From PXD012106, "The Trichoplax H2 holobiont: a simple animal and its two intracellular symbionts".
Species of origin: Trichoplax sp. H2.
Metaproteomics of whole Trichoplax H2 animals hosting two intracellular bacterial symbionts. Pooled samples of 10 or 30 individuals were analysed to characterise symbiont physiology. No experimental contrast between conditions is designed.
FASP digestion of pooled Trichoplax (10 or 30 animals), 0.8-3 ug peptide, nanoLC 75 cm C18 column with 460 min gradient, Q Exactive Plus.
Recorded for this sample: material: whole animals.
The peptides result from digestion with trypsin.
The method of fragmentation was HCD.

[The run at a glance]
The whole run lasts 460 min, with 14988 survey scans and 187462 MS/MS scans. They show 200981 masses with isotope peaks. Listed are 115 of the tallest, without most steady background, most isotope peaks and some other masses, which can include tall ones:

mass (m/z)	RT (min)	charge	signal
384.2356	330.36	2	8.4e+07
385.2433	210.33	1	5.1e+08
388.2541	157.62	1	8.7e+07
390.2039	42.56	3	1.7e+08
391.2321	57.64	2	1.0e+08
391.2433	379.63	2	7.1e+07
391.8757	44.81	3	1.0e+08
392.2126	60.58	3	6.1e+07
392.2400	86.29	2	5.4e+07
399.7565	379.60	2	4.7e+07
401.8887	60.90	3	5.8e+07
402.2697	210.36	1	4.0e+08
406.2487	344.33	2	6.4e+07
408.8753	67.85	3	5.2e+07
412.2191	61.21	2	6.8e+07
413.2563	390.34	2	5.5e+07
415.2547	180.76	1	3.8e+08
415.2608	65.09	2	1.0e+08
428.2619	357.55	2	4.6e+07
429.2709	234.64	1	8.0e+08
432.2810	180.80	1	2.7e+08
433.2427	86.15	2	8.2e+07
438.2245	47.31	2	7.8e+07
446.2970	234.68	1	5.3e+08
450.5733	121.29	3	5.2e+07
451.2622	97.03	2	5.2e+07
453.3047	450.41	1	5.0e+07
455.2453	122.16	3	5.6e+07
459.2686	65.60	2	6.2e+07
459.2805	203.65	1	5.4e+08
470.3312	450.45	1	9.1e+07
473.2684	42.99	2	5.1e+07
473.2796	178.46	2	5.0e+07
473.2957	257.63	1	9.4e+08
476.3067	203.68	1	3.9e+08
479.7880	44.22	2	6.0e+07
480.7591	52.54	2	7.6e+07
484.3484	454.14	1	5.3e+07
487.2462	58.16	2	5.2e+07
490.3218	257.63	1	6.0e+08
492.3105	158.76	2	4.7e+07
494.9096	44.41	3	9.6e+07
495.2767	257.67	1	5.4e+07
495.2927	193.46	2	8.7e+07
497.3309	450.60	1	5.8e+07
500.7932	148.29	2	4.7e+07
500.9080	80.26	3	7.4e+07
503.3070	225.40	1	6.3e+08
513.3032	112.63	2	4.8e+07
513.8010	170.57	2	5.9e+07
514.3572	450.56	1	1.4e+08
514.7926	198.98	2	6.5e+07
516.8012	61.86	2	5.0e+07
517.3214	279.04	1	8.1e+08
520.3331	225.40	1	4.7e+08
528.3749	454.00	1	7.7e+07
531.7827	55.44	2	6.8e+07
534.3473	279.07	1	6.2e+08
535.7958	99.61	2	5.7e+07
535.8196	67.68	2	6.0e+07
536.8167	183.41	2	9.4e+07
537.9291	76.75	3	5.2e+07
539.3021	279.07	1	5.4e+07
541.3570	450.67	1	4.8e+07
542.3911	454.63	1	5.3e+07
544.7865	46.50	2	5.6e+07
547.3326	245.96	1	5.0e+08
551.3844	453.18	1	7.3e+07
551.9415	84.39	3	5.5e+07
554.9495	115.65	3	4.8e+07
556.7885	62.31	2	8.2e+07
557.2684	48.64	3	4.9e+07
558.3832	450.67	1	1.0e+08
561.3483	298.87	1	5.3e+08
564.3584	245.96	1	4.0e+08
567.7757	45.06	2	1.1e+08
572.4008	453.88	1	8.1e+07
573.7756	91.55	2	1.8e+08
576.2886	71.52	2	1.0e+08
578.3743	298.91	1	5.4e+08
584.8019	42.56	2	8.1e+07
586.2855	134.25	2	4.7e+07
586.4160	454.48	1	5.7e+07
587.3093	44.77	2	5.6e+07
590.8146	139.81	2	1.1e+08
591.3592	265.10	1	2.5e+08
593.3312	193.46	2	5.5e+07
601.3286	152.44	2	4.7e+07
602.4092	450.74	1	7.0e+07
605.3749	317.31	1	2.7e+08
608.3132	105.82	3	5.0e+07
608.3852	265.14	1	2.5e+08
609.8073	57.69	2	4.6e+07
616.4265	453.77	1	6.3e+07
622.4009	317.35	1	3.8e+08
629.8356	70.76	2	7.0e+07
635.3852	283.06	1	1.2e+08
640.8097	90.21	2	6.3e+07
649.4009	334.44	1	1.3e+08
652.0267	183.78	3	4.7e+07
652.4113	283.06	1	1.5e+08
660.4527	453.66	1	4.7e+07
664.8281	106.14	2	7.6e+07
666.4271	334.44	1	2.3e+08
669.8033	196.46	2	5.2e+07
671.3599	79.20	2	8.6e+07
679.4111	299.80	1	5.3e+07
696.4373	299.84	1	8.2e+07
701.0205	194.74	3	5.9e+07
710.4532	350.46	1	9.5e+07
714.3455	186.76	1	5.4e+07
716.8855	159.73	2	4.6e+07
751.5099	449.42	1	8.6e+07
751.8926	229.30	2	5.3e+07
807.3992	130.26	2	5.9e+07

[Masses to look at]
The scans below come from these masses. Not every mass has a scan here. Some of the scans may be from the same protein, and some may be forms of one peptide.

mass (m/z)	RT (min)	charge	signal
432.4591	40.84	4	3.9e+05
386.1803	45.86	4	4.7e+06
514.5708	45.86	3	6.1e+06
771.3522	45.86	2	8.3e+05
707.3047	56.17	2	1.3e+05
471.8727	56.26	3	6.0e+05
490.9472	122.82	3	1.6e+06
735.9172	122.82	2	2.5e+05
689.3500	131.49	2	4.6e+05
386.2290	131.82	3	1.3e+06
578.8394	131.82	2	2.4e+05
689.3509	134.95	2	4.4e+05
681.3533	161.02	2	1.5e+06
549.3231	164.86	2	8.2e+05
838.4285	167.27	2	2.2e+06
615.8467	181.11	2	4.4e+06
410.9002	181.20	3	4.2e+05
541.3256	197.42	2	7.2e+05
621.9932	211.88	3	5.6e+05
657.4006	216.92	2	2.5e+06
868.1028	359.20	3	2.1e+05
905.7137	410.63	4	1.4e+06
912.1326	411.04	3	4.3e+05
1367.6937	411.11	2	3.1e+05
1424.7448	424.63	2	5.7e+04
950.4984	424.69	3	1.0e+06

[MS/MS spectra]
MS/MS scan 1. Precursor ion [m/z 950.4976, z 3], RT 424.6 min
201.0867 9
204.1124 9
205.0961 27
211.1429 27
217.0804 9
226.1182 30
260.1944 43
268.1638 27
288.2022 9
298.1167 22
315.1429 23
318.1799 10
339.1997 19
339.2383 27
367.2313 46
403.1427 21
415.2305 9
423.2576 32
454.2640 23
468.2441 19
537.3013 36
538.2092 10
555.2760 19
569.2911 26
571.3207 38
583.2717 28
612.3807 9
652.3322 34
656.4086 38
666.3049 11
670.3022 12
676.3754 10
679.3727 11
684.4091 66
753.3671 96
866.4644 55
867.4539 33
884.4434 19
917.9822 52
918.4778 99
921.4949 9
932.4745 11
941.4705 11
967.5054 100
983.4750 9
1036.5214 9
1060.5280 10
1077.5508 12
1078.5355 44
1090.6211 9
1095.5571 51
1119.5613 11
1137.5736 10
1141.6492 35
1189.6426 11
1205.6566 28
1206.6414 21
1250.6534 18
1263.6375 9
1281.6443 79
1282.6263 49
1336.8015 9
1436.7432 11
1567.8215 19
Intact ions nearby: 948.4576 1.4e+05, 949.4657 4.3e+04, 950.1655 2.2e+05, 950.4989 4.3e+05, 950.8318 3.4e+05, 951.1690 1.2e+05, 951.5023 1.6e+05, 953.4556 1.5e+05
Fragment matches: y2 +IK at 260.1944, y3 +Y at 423.2576, y4 +N at 537.3013, y5 +D at 652.3322, y6 +T at 753.3671, y7 +L at 866.4644, y8 +T at 967.5054, y9 +Q at 1095.5571, y10 +W at 1281.6443, b2 +FG at 205.0961, b3 +I at 318.1799, b4 +P at 415.2305, b7 +LGV at 684.4091, b15 at 1567.8215, y9-H2O at 1077.5508, y9-NH3 at 1078.5355, y10-H2O at 1263.6375, y15-H2O++ at 917.9822, b14-H2O at 1436.7432, a7 at 656.4086, internal IP at 211.1429, internal DT at 217.0804, internal PQ at 226.1182, internal GIP at 268.1638, internal WQ at 315.1429, internal PQL at 339.1997, internal PLGV at 367.2313, internal PLGVS at 454.2640, internal PQLE at 468.2441, internal PQLED at 583.2717, y15-H2O++ 13C at 918.4778
Match: FGIPLGVSPQLEDTLWQTLTDNYIK with an M+1 precursor
How sure: 99%

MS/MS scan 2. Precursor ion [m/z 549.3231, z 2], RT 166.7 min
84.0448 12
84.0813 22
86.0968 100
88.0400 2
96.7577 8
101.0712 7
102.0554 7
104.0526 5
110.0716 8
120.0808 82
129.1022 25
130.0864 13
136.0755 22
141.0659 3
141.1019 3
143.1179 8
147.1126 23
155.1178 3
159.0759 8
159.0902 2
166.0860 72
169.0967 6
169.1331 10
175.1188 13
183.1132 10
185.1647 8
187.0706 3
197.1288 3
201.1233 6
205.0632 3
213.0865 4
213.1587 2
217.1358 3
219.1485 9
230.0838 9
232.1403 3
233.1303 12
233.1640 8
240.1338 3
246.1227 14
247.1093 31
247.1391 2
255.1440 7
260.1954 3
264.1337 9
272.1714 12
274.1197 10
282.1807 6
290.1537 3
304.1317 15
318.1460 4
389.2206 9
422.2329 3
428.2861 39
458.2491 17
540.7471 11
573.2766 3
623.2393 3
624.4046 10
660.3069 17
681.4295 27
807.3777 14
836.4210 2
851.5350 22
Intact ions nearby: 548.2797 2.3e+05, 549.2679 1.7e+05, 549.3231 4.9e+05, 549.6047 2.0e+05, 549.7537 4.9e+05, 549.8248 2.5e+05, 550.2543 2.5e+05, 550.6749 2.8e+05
Fragment matches: y1 +K at 147.1126, y2 +I at 260.1954, y4 +PA at 428.2861, y6 +PV at 624.4046, y7 +G at 681.4295, y9 +GI at 851.5350, b2 +VM[+15.9949] at 247.1093, b3 +G at 304.1317, y1-H2O at 129.1022, y1-NH3 at 130.0864, b2-CH4SO at 183.1132, b3-CH4SO at 240.1338, internal PAI at 282.1807, internal M[+15.9949]GI at 318.1460, immonium K-NH3 at 84.0813, immonium L/I at 86.0968, immonium M at 104.0526
Match: VM[+15.9949]GIGPVPAIK
How sure: 99%
Probably mixed in: QYFSDWPR [z=2] - y1 at 175.1188, y2 at 272.1714, y3 at 458.2491, y4 at 573.2766, y5 at 660.3069, y6 at 807.3777

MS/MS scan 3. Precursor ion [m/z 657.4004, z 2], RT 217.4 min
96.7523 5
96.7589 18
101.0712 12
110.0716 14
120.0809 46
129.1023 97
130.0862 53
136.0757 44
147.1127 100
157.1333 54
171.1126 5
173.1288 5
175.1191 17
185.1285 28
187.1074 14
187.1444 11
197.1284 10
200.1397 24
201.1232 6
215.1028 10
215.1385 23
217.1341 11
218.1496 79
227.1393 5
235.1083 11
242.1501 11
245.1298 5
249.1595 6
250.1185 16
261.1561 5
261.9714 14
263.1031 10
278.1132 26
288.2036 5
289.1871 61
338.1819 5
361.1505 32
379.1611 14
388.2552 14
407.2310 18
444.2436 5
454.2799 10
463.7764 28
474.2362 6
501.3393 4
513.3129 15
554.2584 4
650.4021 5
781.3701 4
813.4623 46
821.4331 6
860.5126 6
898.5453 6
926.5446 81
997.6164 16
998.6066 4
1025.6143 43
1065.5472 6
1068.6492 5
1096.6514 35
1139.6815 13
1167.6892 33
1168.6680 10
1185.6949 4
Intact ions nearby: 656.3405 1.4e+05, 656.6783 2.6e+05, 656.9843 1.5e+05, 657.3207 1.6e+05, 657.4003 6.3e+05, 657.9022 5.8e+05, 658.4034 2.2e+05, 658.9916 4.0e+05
Fragment matches: y1 +K at 147.1127, y2 +A at 218.1496, y3 +A at 289.1871, y4 +V at 388.2552, y5 +L at 501.3393, b2 +[+42.0106]-AL at 227.1393, b4 +AR at 454.2799, b6 +PV at 650.4021, b7 +Y at 813.4623, b7++ at 407.2310, b8 +L at 926.5446, b8++ at 463.7764, b9 +V at 1025.6143, b9++ at 513.3129, b10 +A at 1096.6514, b11 +A at 1167.6892, y1-H2O at 129.1023, y1-NH3 at 130.0862, y2-H2O at 200.1397, y2-NH3 at 201.1232, a8 at 898.5453, a9 at 997.6164, a10 at 1068.6492, internal LA-CO at 157.1333, internal VA at 171.1126, internal LA at 185.1285, internal PV at 197.1284, internal VAA at 242.1501, immonium Y at 136.0757
Match: [+42.0106]-ALARPVYLVAAK
How sure: 99%

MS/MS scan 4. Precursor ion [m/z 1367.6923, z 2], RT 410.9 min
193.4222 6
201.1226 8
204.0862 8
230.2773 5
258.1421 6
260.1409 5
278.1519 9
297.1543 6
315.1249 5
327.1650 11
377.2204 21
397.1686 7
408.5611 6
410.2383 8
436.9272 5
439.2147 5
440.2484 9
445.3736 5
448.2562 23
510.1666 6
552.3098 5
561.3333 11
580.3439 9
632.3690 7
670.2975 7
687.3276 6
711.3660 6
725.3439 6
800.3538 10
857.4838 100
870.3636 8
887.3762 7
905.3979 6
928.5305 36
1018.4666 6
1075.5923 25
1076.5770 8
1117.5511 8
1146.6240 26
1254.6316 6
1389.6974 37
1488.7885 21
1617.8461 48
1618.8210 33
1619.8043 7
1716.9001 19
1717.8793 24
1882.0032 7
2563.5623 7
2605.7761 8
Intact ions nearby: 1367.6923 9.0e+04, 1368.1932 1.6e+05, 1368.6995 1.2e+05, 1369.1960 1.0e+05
Fragment matches: y2 +MK at 278.1519, y3 +V at 377.2204, y4 +A at 448.2562, y5 +L at 561.3333, y6 +A at 632.3690, y8 +PQ at 857.4838, y9 +A at 928.5305, y10 +F at 1075.5923, y11 +A at 1146.6240, y13 +NE at 1389.6974, y14 +V at 1488.7885, y15 +E at 1617.8461, y16 +V at 1716.9001, b3 +SGL at 258.1421, b7 at 687.3276, b9 +MS at 905.3979, b11 +LV at 1117.5511, y2-H2O at 260.1409, b4-H2O at 327.1650, b5-H2O at 440.2484, b7-NH3 at 670.2975, b8-H2O at 800.3538, b9-H2O at 887.3762, internal LS at 201.1226, internal APQ at 297.1543, internal PQAL at 410.2383, internal PQALAV at 580.3439
Match: SGLSLNDMSLVEVNEAFAPQALAVMK
How sure: 99%

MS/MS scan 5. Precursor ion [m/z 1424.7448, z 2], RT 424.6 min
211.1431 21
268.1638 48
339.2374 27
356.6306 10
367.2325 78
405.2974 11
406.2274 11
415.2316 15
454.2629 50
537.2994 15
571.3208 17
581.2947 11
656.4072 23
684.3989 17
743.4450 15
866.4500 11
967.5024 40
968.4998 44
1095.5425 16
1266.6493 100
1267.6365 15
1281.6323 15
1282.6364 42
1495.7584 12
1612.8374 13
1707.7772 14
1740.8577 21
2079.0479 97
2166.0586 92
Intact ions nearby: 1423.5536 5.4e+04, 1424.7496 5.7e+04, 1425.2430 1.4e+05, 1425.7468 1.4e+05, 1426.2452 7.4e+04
Fragment matches: y4 at 537.2994, y7 +LTD at 866.4500, y8 +T at 967.5024, y9 +Q at 1095.5425, y10 +W at 1281.6323, y12 +TL at 1495.7584, b4 at 415.2316, b7 +LGV at 684.3989, y3-NH3 at 406.2274, b19-NH3 at 2079.0479, a7 at 656.4072, internal GIP at 268.1638, internal PLGV at 367.2325, internal PLGVS at 454.2629, y8 13C at 968.4998
Match: FGIPLGVSPQLEDTLWQTLTDNYIK
How sure: 90%

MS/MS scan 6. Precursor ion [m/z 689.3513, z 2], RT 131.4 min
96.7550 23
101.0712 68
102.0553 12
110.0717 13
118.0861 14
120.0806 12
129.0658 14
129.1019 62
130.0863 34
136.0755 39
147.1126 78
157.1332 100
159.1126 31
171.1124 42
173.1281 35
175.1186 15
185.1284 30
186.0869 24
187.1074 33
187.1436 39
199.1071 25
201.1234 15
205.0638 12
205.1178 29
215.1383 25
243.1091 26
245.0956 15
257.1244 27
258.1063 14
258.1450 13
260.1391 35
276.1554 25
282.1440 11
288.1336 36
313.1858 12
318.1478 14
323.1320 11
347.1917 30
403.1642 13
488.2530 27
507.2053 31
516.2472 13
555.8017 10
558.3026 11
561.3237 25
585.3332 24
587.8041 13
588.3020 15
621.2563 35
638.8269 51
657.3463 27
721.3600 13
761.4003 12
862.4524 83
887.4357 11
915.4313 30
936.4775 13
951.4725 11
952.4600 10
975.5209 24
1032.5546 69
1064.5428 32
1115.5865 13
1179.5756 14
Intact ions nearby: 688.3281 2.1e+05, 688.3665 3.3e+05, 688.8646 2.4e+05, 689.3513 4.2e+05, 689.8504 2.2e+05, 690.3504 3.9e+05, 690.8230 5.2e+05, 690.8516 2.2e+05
Fragment matches: y1 +K at 147.1126, y2 +E at 276.1554, y3 +A at 347.1917, y5 +TL at 561.3237, y7 +AE at 761.4003, y8 +T at 862.4524, y10 +GI at 1032.5546, y12++ +PM[+15.9949] at 638.8269, b2 +TP at 199.1071, b4 +M[+15.9949]G at 403.1642, b5 +I at 516.2472, y1-H2O at 129.1019, y1-NH3 at 130.0863, y2-H2O at 258.1450, y11-CH4SO at 1115.5865, b3-CH4SO at 282.1440, a2 at 171.1124, a3 at 318.1478, a5 at 488.2530, p-CH4SO++ at 657.3463, immonium E at 102.0553
Match: TPM[+15.9949]GITAETLAEK
How sure: 99%

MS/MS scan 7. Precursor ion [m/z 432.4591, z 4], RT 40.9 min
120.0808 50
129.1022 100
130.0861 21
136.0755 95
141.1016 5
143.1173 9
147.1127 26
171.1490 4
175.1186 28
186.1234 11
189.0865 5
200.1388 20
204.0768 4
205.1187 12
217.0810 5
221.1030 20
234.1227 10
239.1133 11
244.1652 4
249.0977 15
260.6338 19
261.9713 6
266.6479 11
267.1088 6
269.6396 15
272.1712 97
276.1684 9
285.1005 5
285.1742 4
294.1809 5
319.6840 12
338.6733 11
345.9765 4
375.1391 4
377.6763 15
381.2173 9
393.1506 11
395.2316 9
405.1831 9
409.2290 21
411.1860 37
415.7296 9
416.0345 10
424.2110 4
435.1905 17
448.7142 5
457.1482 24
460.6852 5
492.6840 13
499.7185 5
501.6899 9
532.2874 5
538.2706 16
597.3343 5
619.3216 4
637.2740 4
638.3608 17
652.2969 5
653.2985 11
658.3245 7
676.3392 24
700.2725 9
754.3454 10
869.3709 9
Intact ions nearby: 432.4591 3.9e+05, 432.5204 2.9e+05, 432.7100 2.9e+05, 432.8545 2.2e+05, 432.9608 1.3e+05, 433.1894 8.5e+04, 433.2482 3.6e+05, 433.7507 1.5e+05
Fragment matches: y1 +R at 175.1186, y2 +P at 272.1712, y3 +H at 409.2290, y3++ at 205.1187, y4 +E at 538.2706, y4++ at 269.6396, y5 +D at 653.2985, y6 +T at 754.3454, y6++ at 377.6763, y7 +D at 869.3709, y7++ at 435.1905, b2 +GK at 186.1234, b6 at 597.3343, y4-H2O++ at 260.6338, y8-H2O++ at 499.7185, immonium F at 120.0808
Match: GKKGPENFDTDEHPR
How sure: 99%

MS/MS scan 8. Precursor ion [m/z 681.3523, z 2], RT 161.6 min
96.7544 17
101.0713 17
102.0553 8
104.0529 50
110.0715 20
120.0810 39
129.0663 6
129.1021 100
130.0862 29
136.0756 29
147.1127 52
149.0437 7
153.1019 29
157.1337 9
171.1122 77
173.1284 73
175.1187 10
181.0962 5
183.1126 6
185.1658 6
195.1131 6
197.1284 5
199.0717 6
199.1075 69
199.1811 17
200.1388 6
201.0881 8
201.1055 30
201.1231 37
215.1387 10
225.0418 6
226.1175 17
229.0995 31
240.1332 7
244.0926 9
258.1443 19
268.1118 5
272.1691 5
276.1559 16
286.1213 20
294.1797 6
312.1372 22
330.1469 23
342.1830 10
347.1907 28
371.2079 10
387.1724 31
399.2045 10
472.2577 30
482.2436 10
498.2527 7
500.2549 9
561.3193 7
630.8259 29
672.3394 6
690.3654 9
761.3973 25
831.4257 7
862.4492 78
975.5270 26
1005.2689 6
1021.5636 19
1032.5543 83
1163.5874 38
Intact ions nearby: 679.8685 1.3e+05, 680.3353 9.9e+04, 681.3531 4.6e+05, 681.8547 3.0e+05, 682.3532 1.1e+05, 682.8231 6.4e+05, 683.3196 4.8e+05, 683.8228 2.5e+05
Against scan 6, the neutral mass is about 16.00 Da lighter. Shared peaks include scan 6's b2, y1, y2, y3, y5, y7, y8 and y10. Shifted by that mass, divided by the ion's charge: scan 6's b4 to 387.1724, b5 to 500.2549, y12++ to 630.8259.
Fragment matches: y1 +K at 147.1127, y2 +E at 276.1559, y3 +A at 347.1907, y5 +TL at 561.3193, y6 +E at 690.3654, y7 +A at 761.3973, y8 +T at 862.4492, y9 +I at 975.5270, y10 +G at 1032.5543, y11 +M at 1163.5874, y12++ +P at 630.8259, b2 +TP at 199.1075, b3 +M at 330.1469, b4 +G at 387.1724, b5 +I at 500.2549, b7 +TA at 672.3394, y1-H2O at 129.1021, y1-NH3 at 130.0862, y2-H2O at 258.1443, b2-H2O at 181.0962, b3-H2O at 312.1372, b5-H2O at 482.2436, a2 at 171.1122, a5 at 472.2577, internal IT-H2O at 197.1284, internal AE at 201.0881, internal PM-CO at 201.1055, internal IT at 215.1387, internal PM at 229.0995, internal PMG at 286.1213, internal PMGI at 399.2045, immonium E at 102.0553, immonium M at 104.0529
Match: TPMGITAETLAEK
How sure: 99%

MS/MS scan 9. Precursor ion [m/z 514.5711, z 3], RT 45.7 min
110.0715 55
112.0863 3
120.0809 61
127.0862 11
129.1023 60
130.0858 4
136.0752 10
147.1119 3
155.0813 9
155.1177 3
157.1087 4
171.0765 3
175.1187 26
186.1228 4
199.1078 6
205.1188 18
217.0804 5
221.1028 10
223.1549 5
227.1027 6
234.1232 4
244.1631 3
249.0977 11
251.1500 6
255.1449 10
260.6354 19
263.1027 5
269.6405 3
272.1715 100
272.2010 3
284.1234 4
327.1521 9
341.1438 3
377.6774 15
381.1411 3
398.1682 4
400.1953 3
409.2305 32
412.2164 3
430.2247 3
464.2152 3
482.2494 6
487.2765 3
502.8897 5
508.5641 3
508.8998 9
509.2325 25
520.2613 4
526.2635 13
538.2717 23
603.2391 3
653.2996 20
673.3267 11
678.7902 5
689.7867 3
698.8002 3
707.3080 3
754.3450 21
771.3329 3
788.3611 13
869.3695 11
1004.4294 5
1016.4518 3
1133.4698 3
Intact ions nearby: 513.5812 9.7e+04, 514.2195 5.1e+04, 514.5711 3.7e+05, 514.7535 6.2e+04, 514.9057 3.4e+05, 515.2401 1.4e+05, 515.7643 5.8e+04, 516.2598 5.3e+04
Relative to scan 7, this peptide measures about 185.12 Da lighter. The peaks in common include that scan's y3, y3++, y4, y4++, y5, y6, y6++ and y7. Shifted by that mass: scan 7's b6 to 412.2164 (b4 here).
Fragment matches: y1 +R at 175.1187, y2 +P at 272.1715, y3 +H at 409.2305, y3++ at 205.1188, y4 +E at 538.2717, y4++ at 269.6405, y5 +D at 653.2996, y5++ at 327.1521, y6 +T at 754.3450, y6++ at 377.6774, y7 +D at 869.3695, y8 +F at 1016.4518, y11++ +PEN at 678.7902, y12++ +G at 707.3080, b2 +KG at 186.1228, b4 +PE at 412.2164, b5 +N at 526.2635, b6 +F at 673.3267, b7 +D at 788.3611, b9 +TD at 1004.4294, b10 +E at 1133.4698, y1-H2O at 157.1087, y2-NH3 at 255.1449, y4-H2O at 520.2613, y4-H2O++ at 260.6354, y12-NH3++ at 698.8002, b5-NH3 at 509.2325, b7-NH3 at 771.3329, p-H2O+++ at 508.5641, p-NH3+++ at 508.8998, internal GP-CO at 127.0862, internal GP at 155.0813, internal PE-CO at 199.1078, internal DT at 217.0804, internal PE at 227.1027, internal FD at 263.1027, internal GPE at 284.1234, internal PEN at 341.1438, internal GPEN at 398.1682, internal PENFD at 603.2391, immonium H at 110.0715, immonium R-NH3 at 112.0863, immonium F at 120.0809
Match: KGPENFDTDEHPR
How sure: 99%

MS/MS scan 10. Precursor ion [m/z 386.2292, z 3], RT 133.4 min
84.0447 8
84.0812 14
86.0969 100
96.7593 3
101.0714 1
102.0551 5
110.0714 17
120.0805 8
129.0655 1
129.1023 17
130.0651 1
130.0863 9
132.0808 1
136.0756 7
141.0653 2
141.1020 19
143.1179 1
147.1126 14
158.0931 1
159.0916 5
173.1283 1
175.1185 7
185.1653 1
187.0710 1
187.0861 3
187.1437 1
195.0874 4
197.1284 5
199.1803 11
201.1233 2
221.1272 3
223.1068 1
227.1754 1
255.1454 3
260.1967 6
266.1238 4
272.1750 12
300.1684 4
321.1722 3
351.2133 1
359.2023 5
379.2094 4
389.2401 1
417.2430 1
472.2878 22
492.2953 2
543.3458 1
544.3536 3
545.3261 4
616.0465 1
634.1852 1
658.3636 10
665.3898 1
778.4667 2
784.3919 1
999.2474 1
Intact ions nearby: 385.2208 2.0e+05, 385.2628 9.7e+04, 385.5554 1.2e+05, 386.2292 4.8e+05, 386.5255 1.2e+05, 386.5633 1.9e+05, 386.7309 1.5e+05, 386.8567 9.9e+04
Fragment matches: y1 +K at 147.1126, y2 +L at 260.1967, y3 +E at 389.2401, y5 +IY at 665.3898, y6 +L at 778.4667, b4 at 379.2094, b5 +L at 492.2953, y1-H2O at 129.1023, y1-NH3 at 130.0863, a4 at 351.2133, internal AG-CO at 101.0714, internal AG at 129.0655, internal GH at 195.0874, internal LI-CO at 199.1803, internal LI at 227.1754, internal AGH at 266.1238, immonium E-H2O at 84.0447, immonium K-NH3 at 84.0812, immonium L/I at 86.0969, immonium E at 102.0551, immonium H at 110.0714, immonium Y at 136.0756
Match: IAGHLIYELK
How sure: 99%

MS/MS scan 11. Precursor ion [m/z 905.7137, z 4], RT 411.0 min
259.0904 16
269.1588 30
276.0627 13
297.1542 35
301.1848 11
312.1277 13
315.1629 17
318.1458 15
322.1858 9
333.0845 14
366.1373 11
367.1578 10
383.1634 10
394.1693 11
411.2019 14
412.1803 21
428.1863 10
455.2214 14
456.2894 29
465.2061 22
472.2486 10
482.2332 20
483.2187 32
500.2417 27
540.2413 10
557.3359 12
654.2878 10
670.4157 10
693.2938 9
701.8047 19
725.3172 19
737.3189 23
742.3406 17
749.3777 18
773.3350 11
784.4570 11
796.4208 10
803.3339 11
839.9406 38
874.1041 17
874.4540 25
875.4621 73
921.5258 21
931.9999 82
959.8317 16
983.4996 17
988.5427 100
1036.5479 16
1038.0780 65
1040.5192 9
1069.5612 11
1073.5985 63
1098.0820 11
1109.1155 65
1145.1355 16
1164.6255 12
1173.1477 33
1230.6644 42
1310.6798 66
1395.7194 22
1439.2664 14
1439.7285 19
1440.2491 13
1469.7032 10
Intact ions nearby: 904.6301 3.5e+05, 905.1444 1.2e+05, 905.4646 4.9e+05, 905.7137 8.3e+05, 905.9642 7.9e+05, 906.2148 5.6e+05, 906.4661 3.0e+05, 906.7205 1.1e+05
Fragment matches: y4 at 456.2894, y5 +T at 557.3359, y6 +L at 670.4157, y7 +N at 784.4570, y8 +H at 921.5258, y9 +D at 1036.5479, y10 +K at 1164.6255, y14++ at 796.4208, y15++ +S at 839.9406, y16++ +A at 875.4621, y17++ +L at 931.9999, y18++ +I at 988.5427, y19++ +V at 1038.0780, y20++ +A at 1073.5985, y21++ +A at 1109.1155, y23++ +GA at 1173.1477, y24++ +D at 1230.6644, y25++ +C[+57.0215] at 1310.6798, y25+++ at 874.1041, y27++ +GI at 1395.7194, y28++ +S at 1439.2664, y28+++ at 959.8317, y29+++ +A at 983.4996, y31+++ +GN at 1040.5192, b4 at 315.1629, b6 +NA at 500.2417, b9 +GNA at 742.3406, b4-H2O at 297.1542, b5-H2O at 411.2019, b5-NH3 at 412.1803, b6-H2O at 482.2332, b6-NH3 at 483.2187, b7-NH3 at 540.2413, b8-NH3 at 654.2878, b9-NH3 at 725.3172, a6 at 472.2486, internal C[+57.0215]D at 276.0627, internal C[+57.0215]DG at 333.0845
Match: GGTVNAGNASGIC[+57.0215]DGAAAVILASEQAVKDHNLTPLAR with an M+1 precursor
How sure: 99%

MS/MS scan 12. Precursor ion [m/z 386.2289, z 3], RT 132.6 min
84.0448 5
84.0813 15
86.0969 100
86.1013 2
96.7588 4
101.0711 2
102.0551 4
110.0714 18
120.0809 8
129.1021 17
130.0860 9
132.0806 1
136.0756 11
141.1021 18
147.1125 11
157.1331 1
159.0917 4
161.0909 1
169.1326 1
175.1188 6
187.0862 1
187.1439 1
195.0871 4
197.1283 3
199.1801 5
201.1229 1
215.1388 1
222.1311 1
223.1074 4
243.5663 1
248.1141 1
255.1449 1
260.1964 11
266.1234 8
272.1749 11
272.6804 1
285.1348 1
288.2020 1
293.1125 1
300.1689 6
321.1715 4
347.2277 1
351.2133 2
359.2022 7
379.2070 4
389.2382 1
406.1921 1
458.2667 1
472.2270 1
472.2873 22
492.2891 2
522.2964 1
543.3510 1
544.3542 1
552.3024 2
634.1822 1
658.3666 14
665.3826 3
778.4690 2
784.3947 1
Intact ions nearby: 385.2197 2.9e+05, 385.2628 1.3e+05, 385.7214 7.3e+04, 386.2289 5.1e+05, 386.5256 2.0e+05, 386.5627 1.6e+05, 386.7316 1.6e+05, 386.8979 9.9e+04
Same precursor as scan 10. Recurring here: scan 10's b4, b5, y1, y2, y3, y5 and y6.
Fragment matches: y1 +K at 147.1125, y2 +L at 260.1964, y3 +E at 389.2382, y4 +Y at 552.3024, y5 +I at 665.3826, y6 +L at 778.4690, y7++ +H at 458.2667, y9++ +AG at 522.2964, b4 at 379.2070, b5 +L at 492.2891, y1-H2O at 129.1021, y1-NH3 at 130.0860, a2 at 157.1331, a4 at 351.2133, internal GH at 195.0871, internal AGH at 266.1234, internal YE at 293.1125, immonium E-H2O at 84.0448, immonium K-NH3 at 84.0813, immonium L/I at 86.0969, immonium E at 102.0551, immonium H at 110.0714, immonium Y at 136.0756
Match: IAGHLIYELK
How sure: 99%

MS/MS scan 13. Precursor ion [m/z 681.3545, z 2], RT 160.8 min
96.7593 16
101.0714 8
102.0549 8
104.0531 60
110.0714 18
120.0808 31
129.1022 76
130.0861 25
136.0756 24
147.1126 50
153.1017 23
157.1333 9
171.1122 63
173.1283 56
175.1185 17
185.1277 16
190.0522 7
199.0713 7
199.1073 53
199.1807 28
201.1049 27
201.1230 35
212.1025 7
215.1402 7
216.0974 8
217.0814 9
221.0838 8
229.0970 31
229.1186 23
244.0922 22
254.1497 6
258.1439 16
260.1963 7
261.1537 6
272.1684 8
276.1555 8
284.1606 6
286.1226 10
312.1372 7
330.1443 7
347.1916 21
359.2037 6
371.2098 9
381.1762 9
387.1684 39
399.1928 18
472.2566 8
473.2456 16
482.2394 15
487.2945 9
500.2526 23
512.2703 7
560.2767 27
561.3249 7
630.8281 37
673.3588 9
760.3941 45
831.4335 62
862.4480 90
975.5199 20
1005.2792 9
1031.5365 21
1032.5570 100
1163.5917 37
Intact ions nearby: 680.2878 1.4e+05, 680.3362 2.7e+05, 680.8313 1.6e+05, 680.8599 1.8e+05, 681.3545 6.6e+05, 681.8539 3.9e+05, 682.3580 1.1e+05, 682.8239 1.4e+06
The same precursor as scan 8. Shared peaks include that scan's y1, y2, y3, y5, y8, y10, y11 and y12++.
Fragment matches: y1 +K at 147.1126, y2 +E at 276.1555, y3 +A at 347.1916, y5 +TL at 561.3249, y8 +TAE at 862.4480, y10 +GI at 1032.5570, y11 +M at 1163.5917, y12++ +P at 630.8281, b2 +TP at 199.1073, b3 +M at 330.1443, b4 +G at 387.1684, b5 +I at 500.2526, y1-H2O at 129.1022, y1-NH3 at 130.0861, y2-H2O at 258.1439, b3-H2O at 312.1372, b5-H2O at 482.2394, a2 at 171.1122, a5 at 472.2566, internal LA-CO at 157.1333, internal LA at 185.1277, internal IT at 215.1402, internal PMG at 286.1226, immonium E at 102.0549, immonium M at 104.0531
Match: TPMGITAETLAEK
How sure: 99%

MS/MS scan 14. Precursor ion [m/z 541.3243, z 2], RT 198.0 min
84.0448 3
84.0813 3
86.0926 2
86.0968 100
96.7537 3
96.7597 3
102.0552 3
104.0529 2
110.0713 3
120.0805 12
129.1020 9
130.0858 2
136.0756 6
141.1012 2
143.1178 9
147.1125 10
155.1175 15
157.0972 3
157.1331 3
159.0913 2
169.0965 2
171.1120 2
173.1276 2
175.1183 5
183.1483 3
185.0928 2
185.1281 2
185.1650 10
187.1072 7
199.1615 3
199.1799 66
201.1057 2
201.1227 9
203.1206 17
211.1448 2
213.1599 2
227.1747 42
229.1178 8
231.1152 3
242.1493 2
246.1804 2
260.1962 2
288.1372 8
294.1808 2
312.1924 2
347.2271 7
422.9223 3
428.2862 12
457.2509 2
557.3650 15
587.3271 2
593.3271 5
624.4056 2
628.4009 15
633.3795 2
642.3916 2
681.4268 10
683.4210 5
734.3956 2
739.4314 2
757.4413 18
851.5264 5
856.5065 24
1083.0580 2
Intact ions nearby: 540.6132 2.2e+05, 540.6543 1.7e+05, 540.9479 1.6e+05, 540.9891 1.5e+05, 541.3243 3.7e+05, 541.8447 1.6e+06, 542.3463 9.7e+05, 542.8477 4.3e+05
Against scan 2, this peptide measures about 16.00 Da lighter. The peaks in common include that scan's y1, y2, y4, y6, y7 and y9. Moved by the same mass: that scan's b2 to 231.1152, b3 to 288.1372.
Fragment matches: y1 +K at 147.1125, y2 +I at 260.1962, y4 +PA at 428.2862, y6 +PV at 624.4056, y7 +G at 681.4268, y9 +GI at 851.5264, b2 +VM at 231.1152, b3 +G at 288.1372, y1-H2O at 129.1020, y1-NH3 at 130.0858, a2 at 203.1206, internal PVP at 294.1808, immonium K-NH3 at 84.0813, immonium L/I at 86.0968, immonium M at 104.0529
Match: VMGIGPVPAIK
How sure: 99%
Probably mixed in: LLVEAPITVK [z=2] - b2 at 227.1747, y2 at 246.1804, y3 at 347.2271, y5 at 557.3650, y6 at 628.4009, y7 at 757.4413, y8 at 856.5065

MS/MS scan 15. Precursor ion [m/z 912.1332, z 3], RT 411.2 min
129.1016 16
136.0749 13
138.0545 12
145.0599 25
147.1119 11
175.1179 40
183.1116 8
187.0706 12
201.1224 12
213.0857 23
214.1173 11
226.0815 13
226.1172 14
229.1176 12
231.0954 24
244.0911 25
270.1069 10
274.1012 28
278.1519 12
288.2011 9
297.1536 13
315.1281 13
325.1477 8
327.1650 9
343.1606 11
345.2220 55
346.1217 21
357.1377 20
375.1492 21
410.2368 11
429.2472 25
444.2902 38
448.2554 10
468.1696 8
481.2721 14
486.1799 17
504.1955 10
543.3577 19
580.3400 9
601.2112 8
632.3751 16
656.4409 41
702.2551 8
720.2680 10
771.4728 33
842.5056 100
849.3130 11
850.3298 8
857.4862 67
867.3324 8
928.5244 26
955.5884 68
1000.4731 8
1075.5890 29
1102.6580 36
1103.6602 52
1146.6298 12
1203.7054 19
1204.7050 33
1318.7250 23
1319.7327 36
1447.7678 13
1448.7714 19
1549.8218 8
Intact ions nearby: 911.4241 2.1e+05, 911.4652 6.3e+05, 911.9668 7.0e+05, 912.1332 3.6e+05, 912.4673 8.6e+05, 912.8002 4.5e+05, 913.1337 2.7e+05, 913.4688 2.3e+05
The same neutral mass as scan 4, at another charge and at about the same time. Shared peaks include that scan's y2, y4, y6, y8, y9, y10 and y11.
Fragment matches: y1 +K at 147.1119, y2 +M at 278.1519, y4 +AV at 448.2554, y6 +AL at 632.3751, y8 +PQ at 857.4862, y8++ at 429.2472, y9 +A at 928.5244, y10 +F at 1075.5890, y11 +A at 1146.6298, b2 +SG at 145.0599, y1-H2O at 129.1016, b4-H2O at 327.1650, b10-H2O at 1000.4731
Match: SGLSLNDMSLVEVNEAFAPQALAVMK
How sure: 90%

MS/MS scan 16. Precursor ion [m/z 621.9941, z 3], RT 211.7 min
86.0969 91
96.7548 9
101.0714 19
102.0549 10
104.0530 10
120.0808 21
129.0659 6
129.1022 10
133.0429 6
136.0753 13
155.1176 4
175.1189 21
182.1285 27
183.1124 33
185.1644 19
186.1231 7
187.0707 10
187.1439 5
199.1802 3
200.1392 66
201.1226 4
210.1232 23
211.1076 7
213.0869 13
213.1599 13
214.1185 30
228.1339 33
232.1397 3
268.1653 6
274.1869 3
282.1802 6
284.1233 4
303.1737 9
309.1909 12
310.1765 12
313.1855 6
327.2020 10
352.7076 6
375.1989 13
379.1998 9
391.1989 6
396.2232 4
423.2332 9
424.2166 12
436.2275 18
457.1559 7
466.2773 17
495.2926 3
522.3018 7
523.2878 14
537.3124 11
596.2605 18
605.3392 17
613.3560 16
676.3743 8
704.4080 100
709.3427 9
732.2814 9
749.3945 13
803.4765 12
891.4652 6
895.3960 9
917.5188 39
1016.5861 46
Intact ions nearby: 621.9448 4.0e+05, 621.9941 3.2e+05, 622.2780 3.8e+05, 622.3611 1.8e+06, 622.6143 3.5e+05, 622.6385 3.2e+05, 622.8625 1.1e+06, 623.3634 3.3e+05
Fragment matches: y1 +R at 175.1189, y2 +V at 274.1869, y5 +PYA at 605.3392, y5++ at 303.1737, y6 +A at 676.3743, y8 +SQ at 891.4652, b2 +IV at 213.1599, a2 at 185.1644, immonium L/I at 86.0969, immonium Q at 101.0714, immonium E at 102.0549, immonium M at 104.0530, immonium Y at 136.0753
Match: IVLTAGAESMSQAPYAVR
How sure: 90%
Probably mixed in: QVVNVPSFVVR [z=2] - b2 at 228.1339, b3 at 327.2020, y6 at 704.4080, y7 at 803.4765, y8 at 917.5188, y9 at 1016.5861

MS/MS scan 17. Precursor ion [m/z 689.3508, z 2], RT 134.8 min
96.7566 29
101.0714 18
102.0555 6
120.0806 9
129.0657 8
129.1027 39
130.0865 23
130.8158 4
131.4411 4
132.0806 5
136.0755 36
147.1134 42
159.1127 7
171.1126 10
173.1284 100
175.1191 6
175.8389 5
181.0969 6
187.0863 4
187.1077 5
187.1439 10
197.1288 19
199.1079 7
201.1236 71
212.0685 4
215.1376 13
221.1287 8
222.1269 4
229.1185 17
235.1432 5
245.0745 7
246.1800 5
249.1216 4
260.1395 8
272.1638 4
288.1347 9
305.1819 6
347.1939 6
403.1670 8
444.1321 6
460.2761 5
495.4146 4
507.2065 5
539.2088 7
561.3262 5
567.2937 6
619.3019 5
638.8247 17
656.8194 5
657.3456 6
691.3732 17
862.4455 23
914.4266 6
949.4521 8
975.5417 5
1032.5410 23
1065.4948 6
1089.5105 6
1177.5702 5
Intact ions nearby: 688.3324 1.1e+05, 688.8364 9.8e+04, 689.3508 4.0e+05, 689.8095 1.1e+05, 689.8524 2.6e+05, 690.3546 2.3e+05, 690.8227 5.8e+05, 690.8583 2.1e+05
Same precursor as scan 6, but 3 min later. The peaks in common include that scan's b2, b4, y1, y3, y5, y8, y10 and y12++.
Fragment matches: y1 +K at 147.1134, y3 +AE at 347.1939, y4 +L at 460.2761, y5 +T at 561.3262, y8 +TAE at 862.4455, y9 +I at 975.5417, y10 +G at 1032.5410, y12++ +PM[+15.9949] at 638.8247, b2 +TP at 199.1079, b4 +M[+15.9949]G at 403.1670, y1-H2O at 129.1027, y1-NH3 at 130.0865, b2-H2O at 181.0969, a2 at 171.1126, immonium E at 102.0555
Match: TPM[+15.9949]GITAETLAEK
How sure: 99%

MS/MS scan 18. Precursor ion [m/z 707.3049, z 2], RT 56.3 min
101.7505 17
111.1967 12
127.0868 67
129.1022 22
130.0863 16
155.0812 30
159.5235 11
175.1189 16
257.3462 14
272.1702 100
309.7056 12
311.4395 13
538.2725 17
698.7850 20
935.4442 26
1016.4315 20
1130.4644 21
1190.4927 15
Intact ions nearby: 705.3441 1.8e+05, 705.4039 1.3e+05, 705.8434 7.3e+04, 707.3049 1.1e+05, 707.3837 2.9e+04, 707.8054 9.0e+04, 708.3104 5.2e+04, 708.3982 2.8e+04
Relative to scan 9, this peptide measures about 128.10 Da lighter. Shared peaks include that scan's y1, y2, y4 and y8.
Fragment matches: y1 +R at 175.1189, y2 +P at 272.1702, y4 +EH at 538.2725, y8 at 1016.4315, y9 +N at 1130.4644, b2 +GP at 155.0812, a2 at 127.0868, p-NH3++ at 698.7850
Match: GPENFDTDEHPR
How sure: 99%

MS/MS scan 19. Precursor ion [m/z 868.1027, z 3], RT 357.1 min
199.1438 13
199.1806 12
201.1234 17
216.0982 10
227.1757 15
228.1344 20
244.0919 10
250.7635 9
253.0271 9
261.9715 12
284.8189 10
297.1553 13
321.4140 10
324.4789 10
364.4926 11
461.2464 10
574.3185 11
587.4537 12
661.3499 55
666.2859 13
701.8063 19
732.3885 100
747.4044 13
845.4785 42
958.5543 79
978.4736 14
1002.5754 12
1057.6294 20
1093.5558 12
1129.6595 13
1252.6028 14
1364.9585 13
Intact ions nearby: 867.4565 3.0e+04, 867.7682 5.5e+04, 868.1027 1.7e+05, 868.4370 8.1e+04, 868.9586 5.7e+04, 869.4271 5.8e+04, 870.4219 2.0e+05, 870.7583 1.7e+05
Fragment matches: y5 at 574.3185, y6 +S at 661.3499, y7 +A at 732.3885, y8 +L at 845.4785, y9 +I at 958.5543, y10 +V at 1057.6294, b3 +GGT at 216.0982, b4-H2O at 297.1553, internal IL-CO at 199.1806, internal TV at 201.1234, internal IL at 227.1757, internal DGA at 244.0919
Match: GGTVNAGNASGIC[+57.0215]DGAAAVILASEQAVK with an M+1 precursor
How sure: 90%

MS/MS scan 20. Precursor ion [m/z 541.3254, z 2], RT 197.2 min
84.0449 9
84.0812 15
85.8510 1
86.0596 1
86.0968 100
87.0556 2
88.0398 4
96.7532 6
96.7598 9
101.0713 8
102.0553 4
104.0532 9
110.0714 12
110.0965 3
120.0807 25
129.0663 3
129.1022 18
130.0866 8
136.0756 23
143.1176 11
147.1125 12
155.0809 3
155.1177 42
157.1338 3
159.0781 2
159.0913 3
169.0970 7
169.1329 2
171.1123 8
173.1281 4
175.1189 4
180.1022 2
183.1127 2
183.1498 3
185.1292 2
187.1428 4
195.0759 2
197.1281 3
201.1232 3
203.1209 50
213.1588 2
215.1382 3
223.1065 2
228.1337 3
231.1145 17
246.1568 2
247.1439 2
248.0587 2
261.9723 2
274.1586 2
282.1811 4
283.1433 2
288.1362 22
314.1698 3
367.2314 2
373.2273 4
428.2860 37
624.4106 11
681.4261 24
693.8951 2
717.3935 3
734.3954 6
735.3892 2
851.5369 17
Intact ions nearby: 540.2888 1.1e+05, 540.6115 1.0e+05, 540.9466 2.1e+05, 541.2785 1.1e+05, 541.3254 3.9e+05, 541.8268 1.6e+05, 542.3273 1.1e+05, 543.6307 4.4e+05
Same precursor as scan 14. The peaks in common include scan 14's b2, b3, y1, y4, y6, y7 and y9.
Fragment matches: y1 +K at 147.1125, y4 +PAI at 428.2860, y6 +PV at 624.4106, y7 +G at 681.4261, y9 +GI at 851.5369, b2 +VM at 231.1145, b3 +G at 288.1362, y1-H2O at 129.1022, y1-NH3 at 130.0866, a2 at 203.1209, internal GI-CO at 143.1176, internal GP at 155.0809, internal AI-CO at 157.1338, internal PA at 169.0970, internal PV-CO at 169.1329, internal GI at 171.1123, internal AI at 185.1292, internal PV at 197.1281, internal GIG at 228.1337, internal PAI at 282.1811, internal IGPV at 367.2314, immonium K-NH3 at 84.0812, immonium L/I at 86.0968, immonium M at 104.0532
Match: VMGIGPVPAIK
How sure: 99%

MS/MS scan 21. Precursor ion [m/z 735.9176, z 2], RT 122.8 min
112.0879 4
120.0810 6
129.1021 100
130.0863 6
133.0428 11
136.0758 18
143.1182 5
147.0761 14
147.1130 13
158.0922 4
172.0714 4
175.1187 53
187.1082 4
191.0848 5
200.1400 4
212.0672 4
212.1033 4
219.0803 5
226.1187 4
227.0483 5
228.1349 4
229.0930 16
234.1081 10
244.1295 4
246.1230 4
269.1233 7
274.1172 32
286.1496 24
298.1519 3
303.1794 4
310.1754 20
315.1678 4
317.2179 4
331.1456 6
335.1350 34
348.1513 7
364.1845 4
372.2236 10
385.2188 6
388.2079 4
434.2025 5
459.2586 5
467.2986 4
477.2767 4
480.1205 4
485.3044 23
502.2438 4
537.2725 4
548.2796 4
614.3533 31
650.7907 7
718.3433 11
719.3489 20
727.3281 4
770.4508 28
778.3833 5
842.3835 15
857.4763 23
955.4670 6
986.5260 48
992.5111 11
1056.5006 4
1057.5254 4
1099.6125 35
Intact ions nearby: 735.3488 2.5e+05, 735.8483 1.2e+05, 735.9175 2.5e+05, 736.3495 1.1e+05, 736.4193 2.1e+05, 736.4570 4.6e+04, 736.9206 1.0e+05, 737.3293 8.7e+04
Fragment matches: y1 +R at 175.1187, y7 at 770.4508, y8 +S at 857.4763, y9 +E at 986.5260, y10 +I at 1099.6125, b3 +SGV at 244.1295, b4 +K at 372.2236, b5 +I at 485.3044, b6 +E at 614.3533, y1-NH3 at 158.0922, b3-H2O at 226.1187, b5-H2O at 467.2986, internal TVN at 315.1678, immonium R-NH3 at 112.0879
Match: SGVKIESPALTVNR
How sure: 90%

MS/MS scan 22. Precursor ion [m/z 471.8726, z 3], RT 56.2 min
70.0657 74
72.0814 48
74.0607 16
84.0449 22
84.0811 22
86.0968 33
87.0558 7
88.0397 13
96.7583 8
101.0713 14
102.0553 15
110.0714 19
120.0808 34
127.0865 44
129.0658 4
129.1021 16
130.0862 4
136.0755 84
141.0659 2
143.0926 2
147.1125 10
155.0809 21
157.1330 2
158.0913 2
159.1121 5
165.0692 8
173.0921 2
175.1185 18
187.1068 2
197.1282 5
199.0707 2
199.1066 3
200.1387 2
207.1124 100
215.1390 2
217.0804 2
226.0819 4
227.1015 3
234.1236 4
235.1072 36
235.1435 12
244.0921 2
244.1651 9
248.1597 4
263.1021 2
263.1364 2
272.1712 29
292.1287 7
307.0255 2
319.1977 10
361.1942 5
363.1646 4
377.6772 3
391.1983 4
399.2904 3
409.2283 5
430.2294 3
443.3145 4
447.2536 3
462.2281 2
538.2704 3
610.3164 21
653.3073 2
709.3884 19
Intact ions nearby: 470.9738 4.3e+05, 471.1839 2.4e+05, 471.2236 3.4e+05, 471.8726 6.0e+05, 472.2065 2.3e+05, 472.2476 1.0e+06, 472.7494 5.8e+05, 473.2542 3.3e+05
Same neutral mass as scan 18, at another charge and at about the same time. The peaks in common include scan 18's b2, y1, y2 and y4.
Fragment matches: y1 +R at 175.1185, y2 +P at 272.1712, y3 +H at 409.2283, y4 +E at 538.2704, y6++ +TD at 377.6772, b2 +GP at 155.0809, y1-NH3 at 158.0913, a2 at 127.0865, immonium P at 70.0657, immonium T at 74.0607, immonium E-H2O at 84.0449, immonium N at 87.0558, immonium D at 88.0397, immonium E at 102.0553, immonium H at 110.0714, immonium F at 120.0808
Match: GPENFDTDEHPR
How sure: 99%

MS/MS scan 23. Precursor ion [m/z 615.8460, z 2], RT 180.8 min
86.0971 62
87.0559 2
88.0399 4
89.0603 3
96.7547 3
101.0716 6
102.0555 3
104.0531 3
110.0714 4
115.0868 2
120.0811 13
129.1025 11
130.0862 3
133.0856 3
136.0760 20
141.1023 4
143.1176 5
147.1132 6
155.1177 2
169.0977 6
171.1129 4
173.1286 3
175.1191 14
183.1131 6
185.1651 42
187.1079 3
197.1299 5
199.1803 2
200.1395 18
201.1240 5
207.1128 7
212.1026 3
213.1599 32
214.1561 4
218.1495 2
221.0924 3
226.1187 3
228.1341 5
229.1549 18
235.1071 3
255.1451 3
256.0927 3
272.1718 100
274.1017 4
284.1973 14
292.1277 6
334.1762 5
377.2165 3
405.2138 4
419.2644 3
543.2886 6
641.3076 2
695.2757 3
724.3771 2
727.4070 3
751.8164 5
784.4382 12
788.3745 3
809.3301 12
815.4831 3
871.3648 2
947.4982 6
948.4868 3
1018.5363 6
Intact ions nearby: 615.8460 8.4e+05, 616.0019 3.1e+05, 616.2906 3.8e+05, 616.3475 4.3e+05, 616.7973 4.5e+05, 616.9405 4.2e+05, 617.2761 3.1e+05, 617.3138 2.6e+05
Fragment matches: y1 +R at 175.1191, y2 +P at 272.1718, y5 +GVD at 543.2886, y7 +IA at 727.4070, y8 +G at 784.4382, y9 +Y at 947.4982, y10 +A at 1018.5363, b2 +LV at 213.1599, b3 +A at 284.1973, y2-NH3 at 255.1451, a2 at 185.1651, internal VA-CO at 143.1176, internal VA at 171.1129, internal AY-CO at 207.1128, internal YG at 221.0924, internal AGV at 228.1341, internal AY at 235.1071, internal AYG at 292.1277, internal VAY at 334.1762, internal AYGI at 405.2138, immonium L/I at 86.0971, immonium D at 88.0399, immonium Y at 136.0760
Match: LVAYGIAGVDPR
How sure: 99%

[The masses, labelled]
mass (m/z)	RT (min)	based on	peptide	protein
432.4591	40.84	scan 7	GKKGPENFDTDEHPR	3-ketoacyl-CoA thiolase, mitochondrial (B3RLS6)
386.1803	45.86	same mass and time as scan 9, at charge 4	KGPENFDTDEHPR	3-ketoacyl-CoA thiolase, mitochondrial (B3RLS6)
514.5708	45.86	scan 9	KGPENFDTDEHPR	3-ketoacyl-CoA thiolase, mitochondrial (B3RLS6)
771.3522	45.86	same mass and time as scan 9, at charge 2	KGPENFDTDEHPR	3-ketoacyl-CoA thiolase, mitochondrial (B3RLS6)
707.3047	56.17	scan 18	GPENFDTDEHPR	3-ketoacyl-CoA thiolase, mitochondrial (B3RLS6)
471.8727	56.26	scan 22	GPENFDTDEHPR	3-ketoacyl-CoA thiolase, mitochondrial (B3RLS6)
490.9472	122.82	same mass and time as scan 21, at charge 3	SGVKIESPALTVNR	3-ketoacyl-CoA thiolase, mitochondrial (B3RLS6)
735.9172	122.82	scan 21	SGVKIESPALTVNR	3-ketoacyl-CoA thiolase, mitochondrial (B3RLS6)
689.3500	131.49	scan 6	TPM[+15.9949]GITAETLAEK	3-ketoacyl-CoA thiolase, mitochondrial (B3RLS6)
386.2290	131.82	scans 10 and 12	IAGHLIYELK	3-ketoacyl-CoA thiolase, mitochondrial (B3RLS6)
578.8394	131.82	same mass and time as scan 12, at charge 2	IAGHLIYELK	3-ketoacyl-CoA thiolase, mitochondrial (B3RLS6)
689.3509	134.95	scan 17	TPM[+15.9949]GITAETLAEK	3-ketoacyl-CoA thiolase, mitochondrial (B3RLS6)
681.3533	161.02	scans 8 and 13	TPMGITAETLAEK	3-ketoacyl-CoA thiolase, mitochondrial (B3RLS6)
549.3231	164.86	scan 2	VM[+15.9949]GIGPVPAIK	3-ketoacyl-CoA thiolase, mitochondrial (B3RLS6)
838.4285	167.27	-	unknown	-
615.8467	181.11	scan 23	LVAYGIAGVDPR	3-ketoacyl-CoA thiolase, mitochondrial (B3RLS6)
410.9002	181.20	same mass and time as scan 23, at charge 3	LVAYGIAGVDPR	3-ketoacyl-CoA thiolase, mitochondrial (B3RLS6)
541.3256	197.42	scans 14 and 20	VMGIGPVPAIK	3-ketoacyl-CoA thiolase, mitochondrial (B3RLS6)
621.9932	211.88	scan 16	IVLTAGAESMSQAPYAVR	3-ketoacyl-CoA thiolase, mitochondrial (B3RLS6)
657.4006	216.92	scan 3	[+42.0106]-ALARPVYLVAAK	3-ketoacyl-CoA thiolase, mitochondrial (B3RLS6)
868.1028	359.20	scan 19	GGTVNAGNASGIC[+57.0215]DGAAAVILASEQAVK with an M+1 precursor	3-ketoacyl-CoA thiolase, mitochondrial (B3RLS6)
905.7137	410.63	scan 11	GGTVNAGNASGIC[+57.0215]DGAAAVILASEQAVKDHNLTPLAR with an M+1 precursor	3-ketoacyl-CoA thiolase, mitochondrial (B3RLS6)
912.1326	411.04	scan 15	SGLSLNDMSLVEVNEAFAPQALAVMK	3-ketoacyl-CoA thiolase, mitochondrial (B3RLS6)
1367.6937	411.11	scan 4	SGLSLNDMSLVEVNEAFAPQALAVMK	3-ketoacyl-CoA thiolase, mitochondrial (B3RLS6)
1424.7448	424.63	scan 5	FGIPLGVSPQLEDTLWQTLTDNYIK	3-ketoacyl-CoA thiolase, mitochondrial (B3RLS6)
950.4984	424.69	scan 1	FGIPLGVSPQLEDTLWQTLTDNYIK with an M+1 precursor	3-ketoacyl-CoA thiolase, mitochondrial (B3RLS6)

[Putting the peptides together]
- Scans 1, 2, 3, 4, 5, 6, 7, 8, 9, 10, 11, 12, 13, 14, 15, 16, 17, 18, 19, 20, 21, 22 and 23: 14 peptides of 3-ketoacyl-CoA thiolase, mitochondrial (TRIADDRAFT_19473, B3RLS6, Trichoplax adhaerens). These scans cover residues 2-13, 77-90, 113-130, 134-171, 210-224, 241-300, 306-331 and 360-369 of its 396 residues.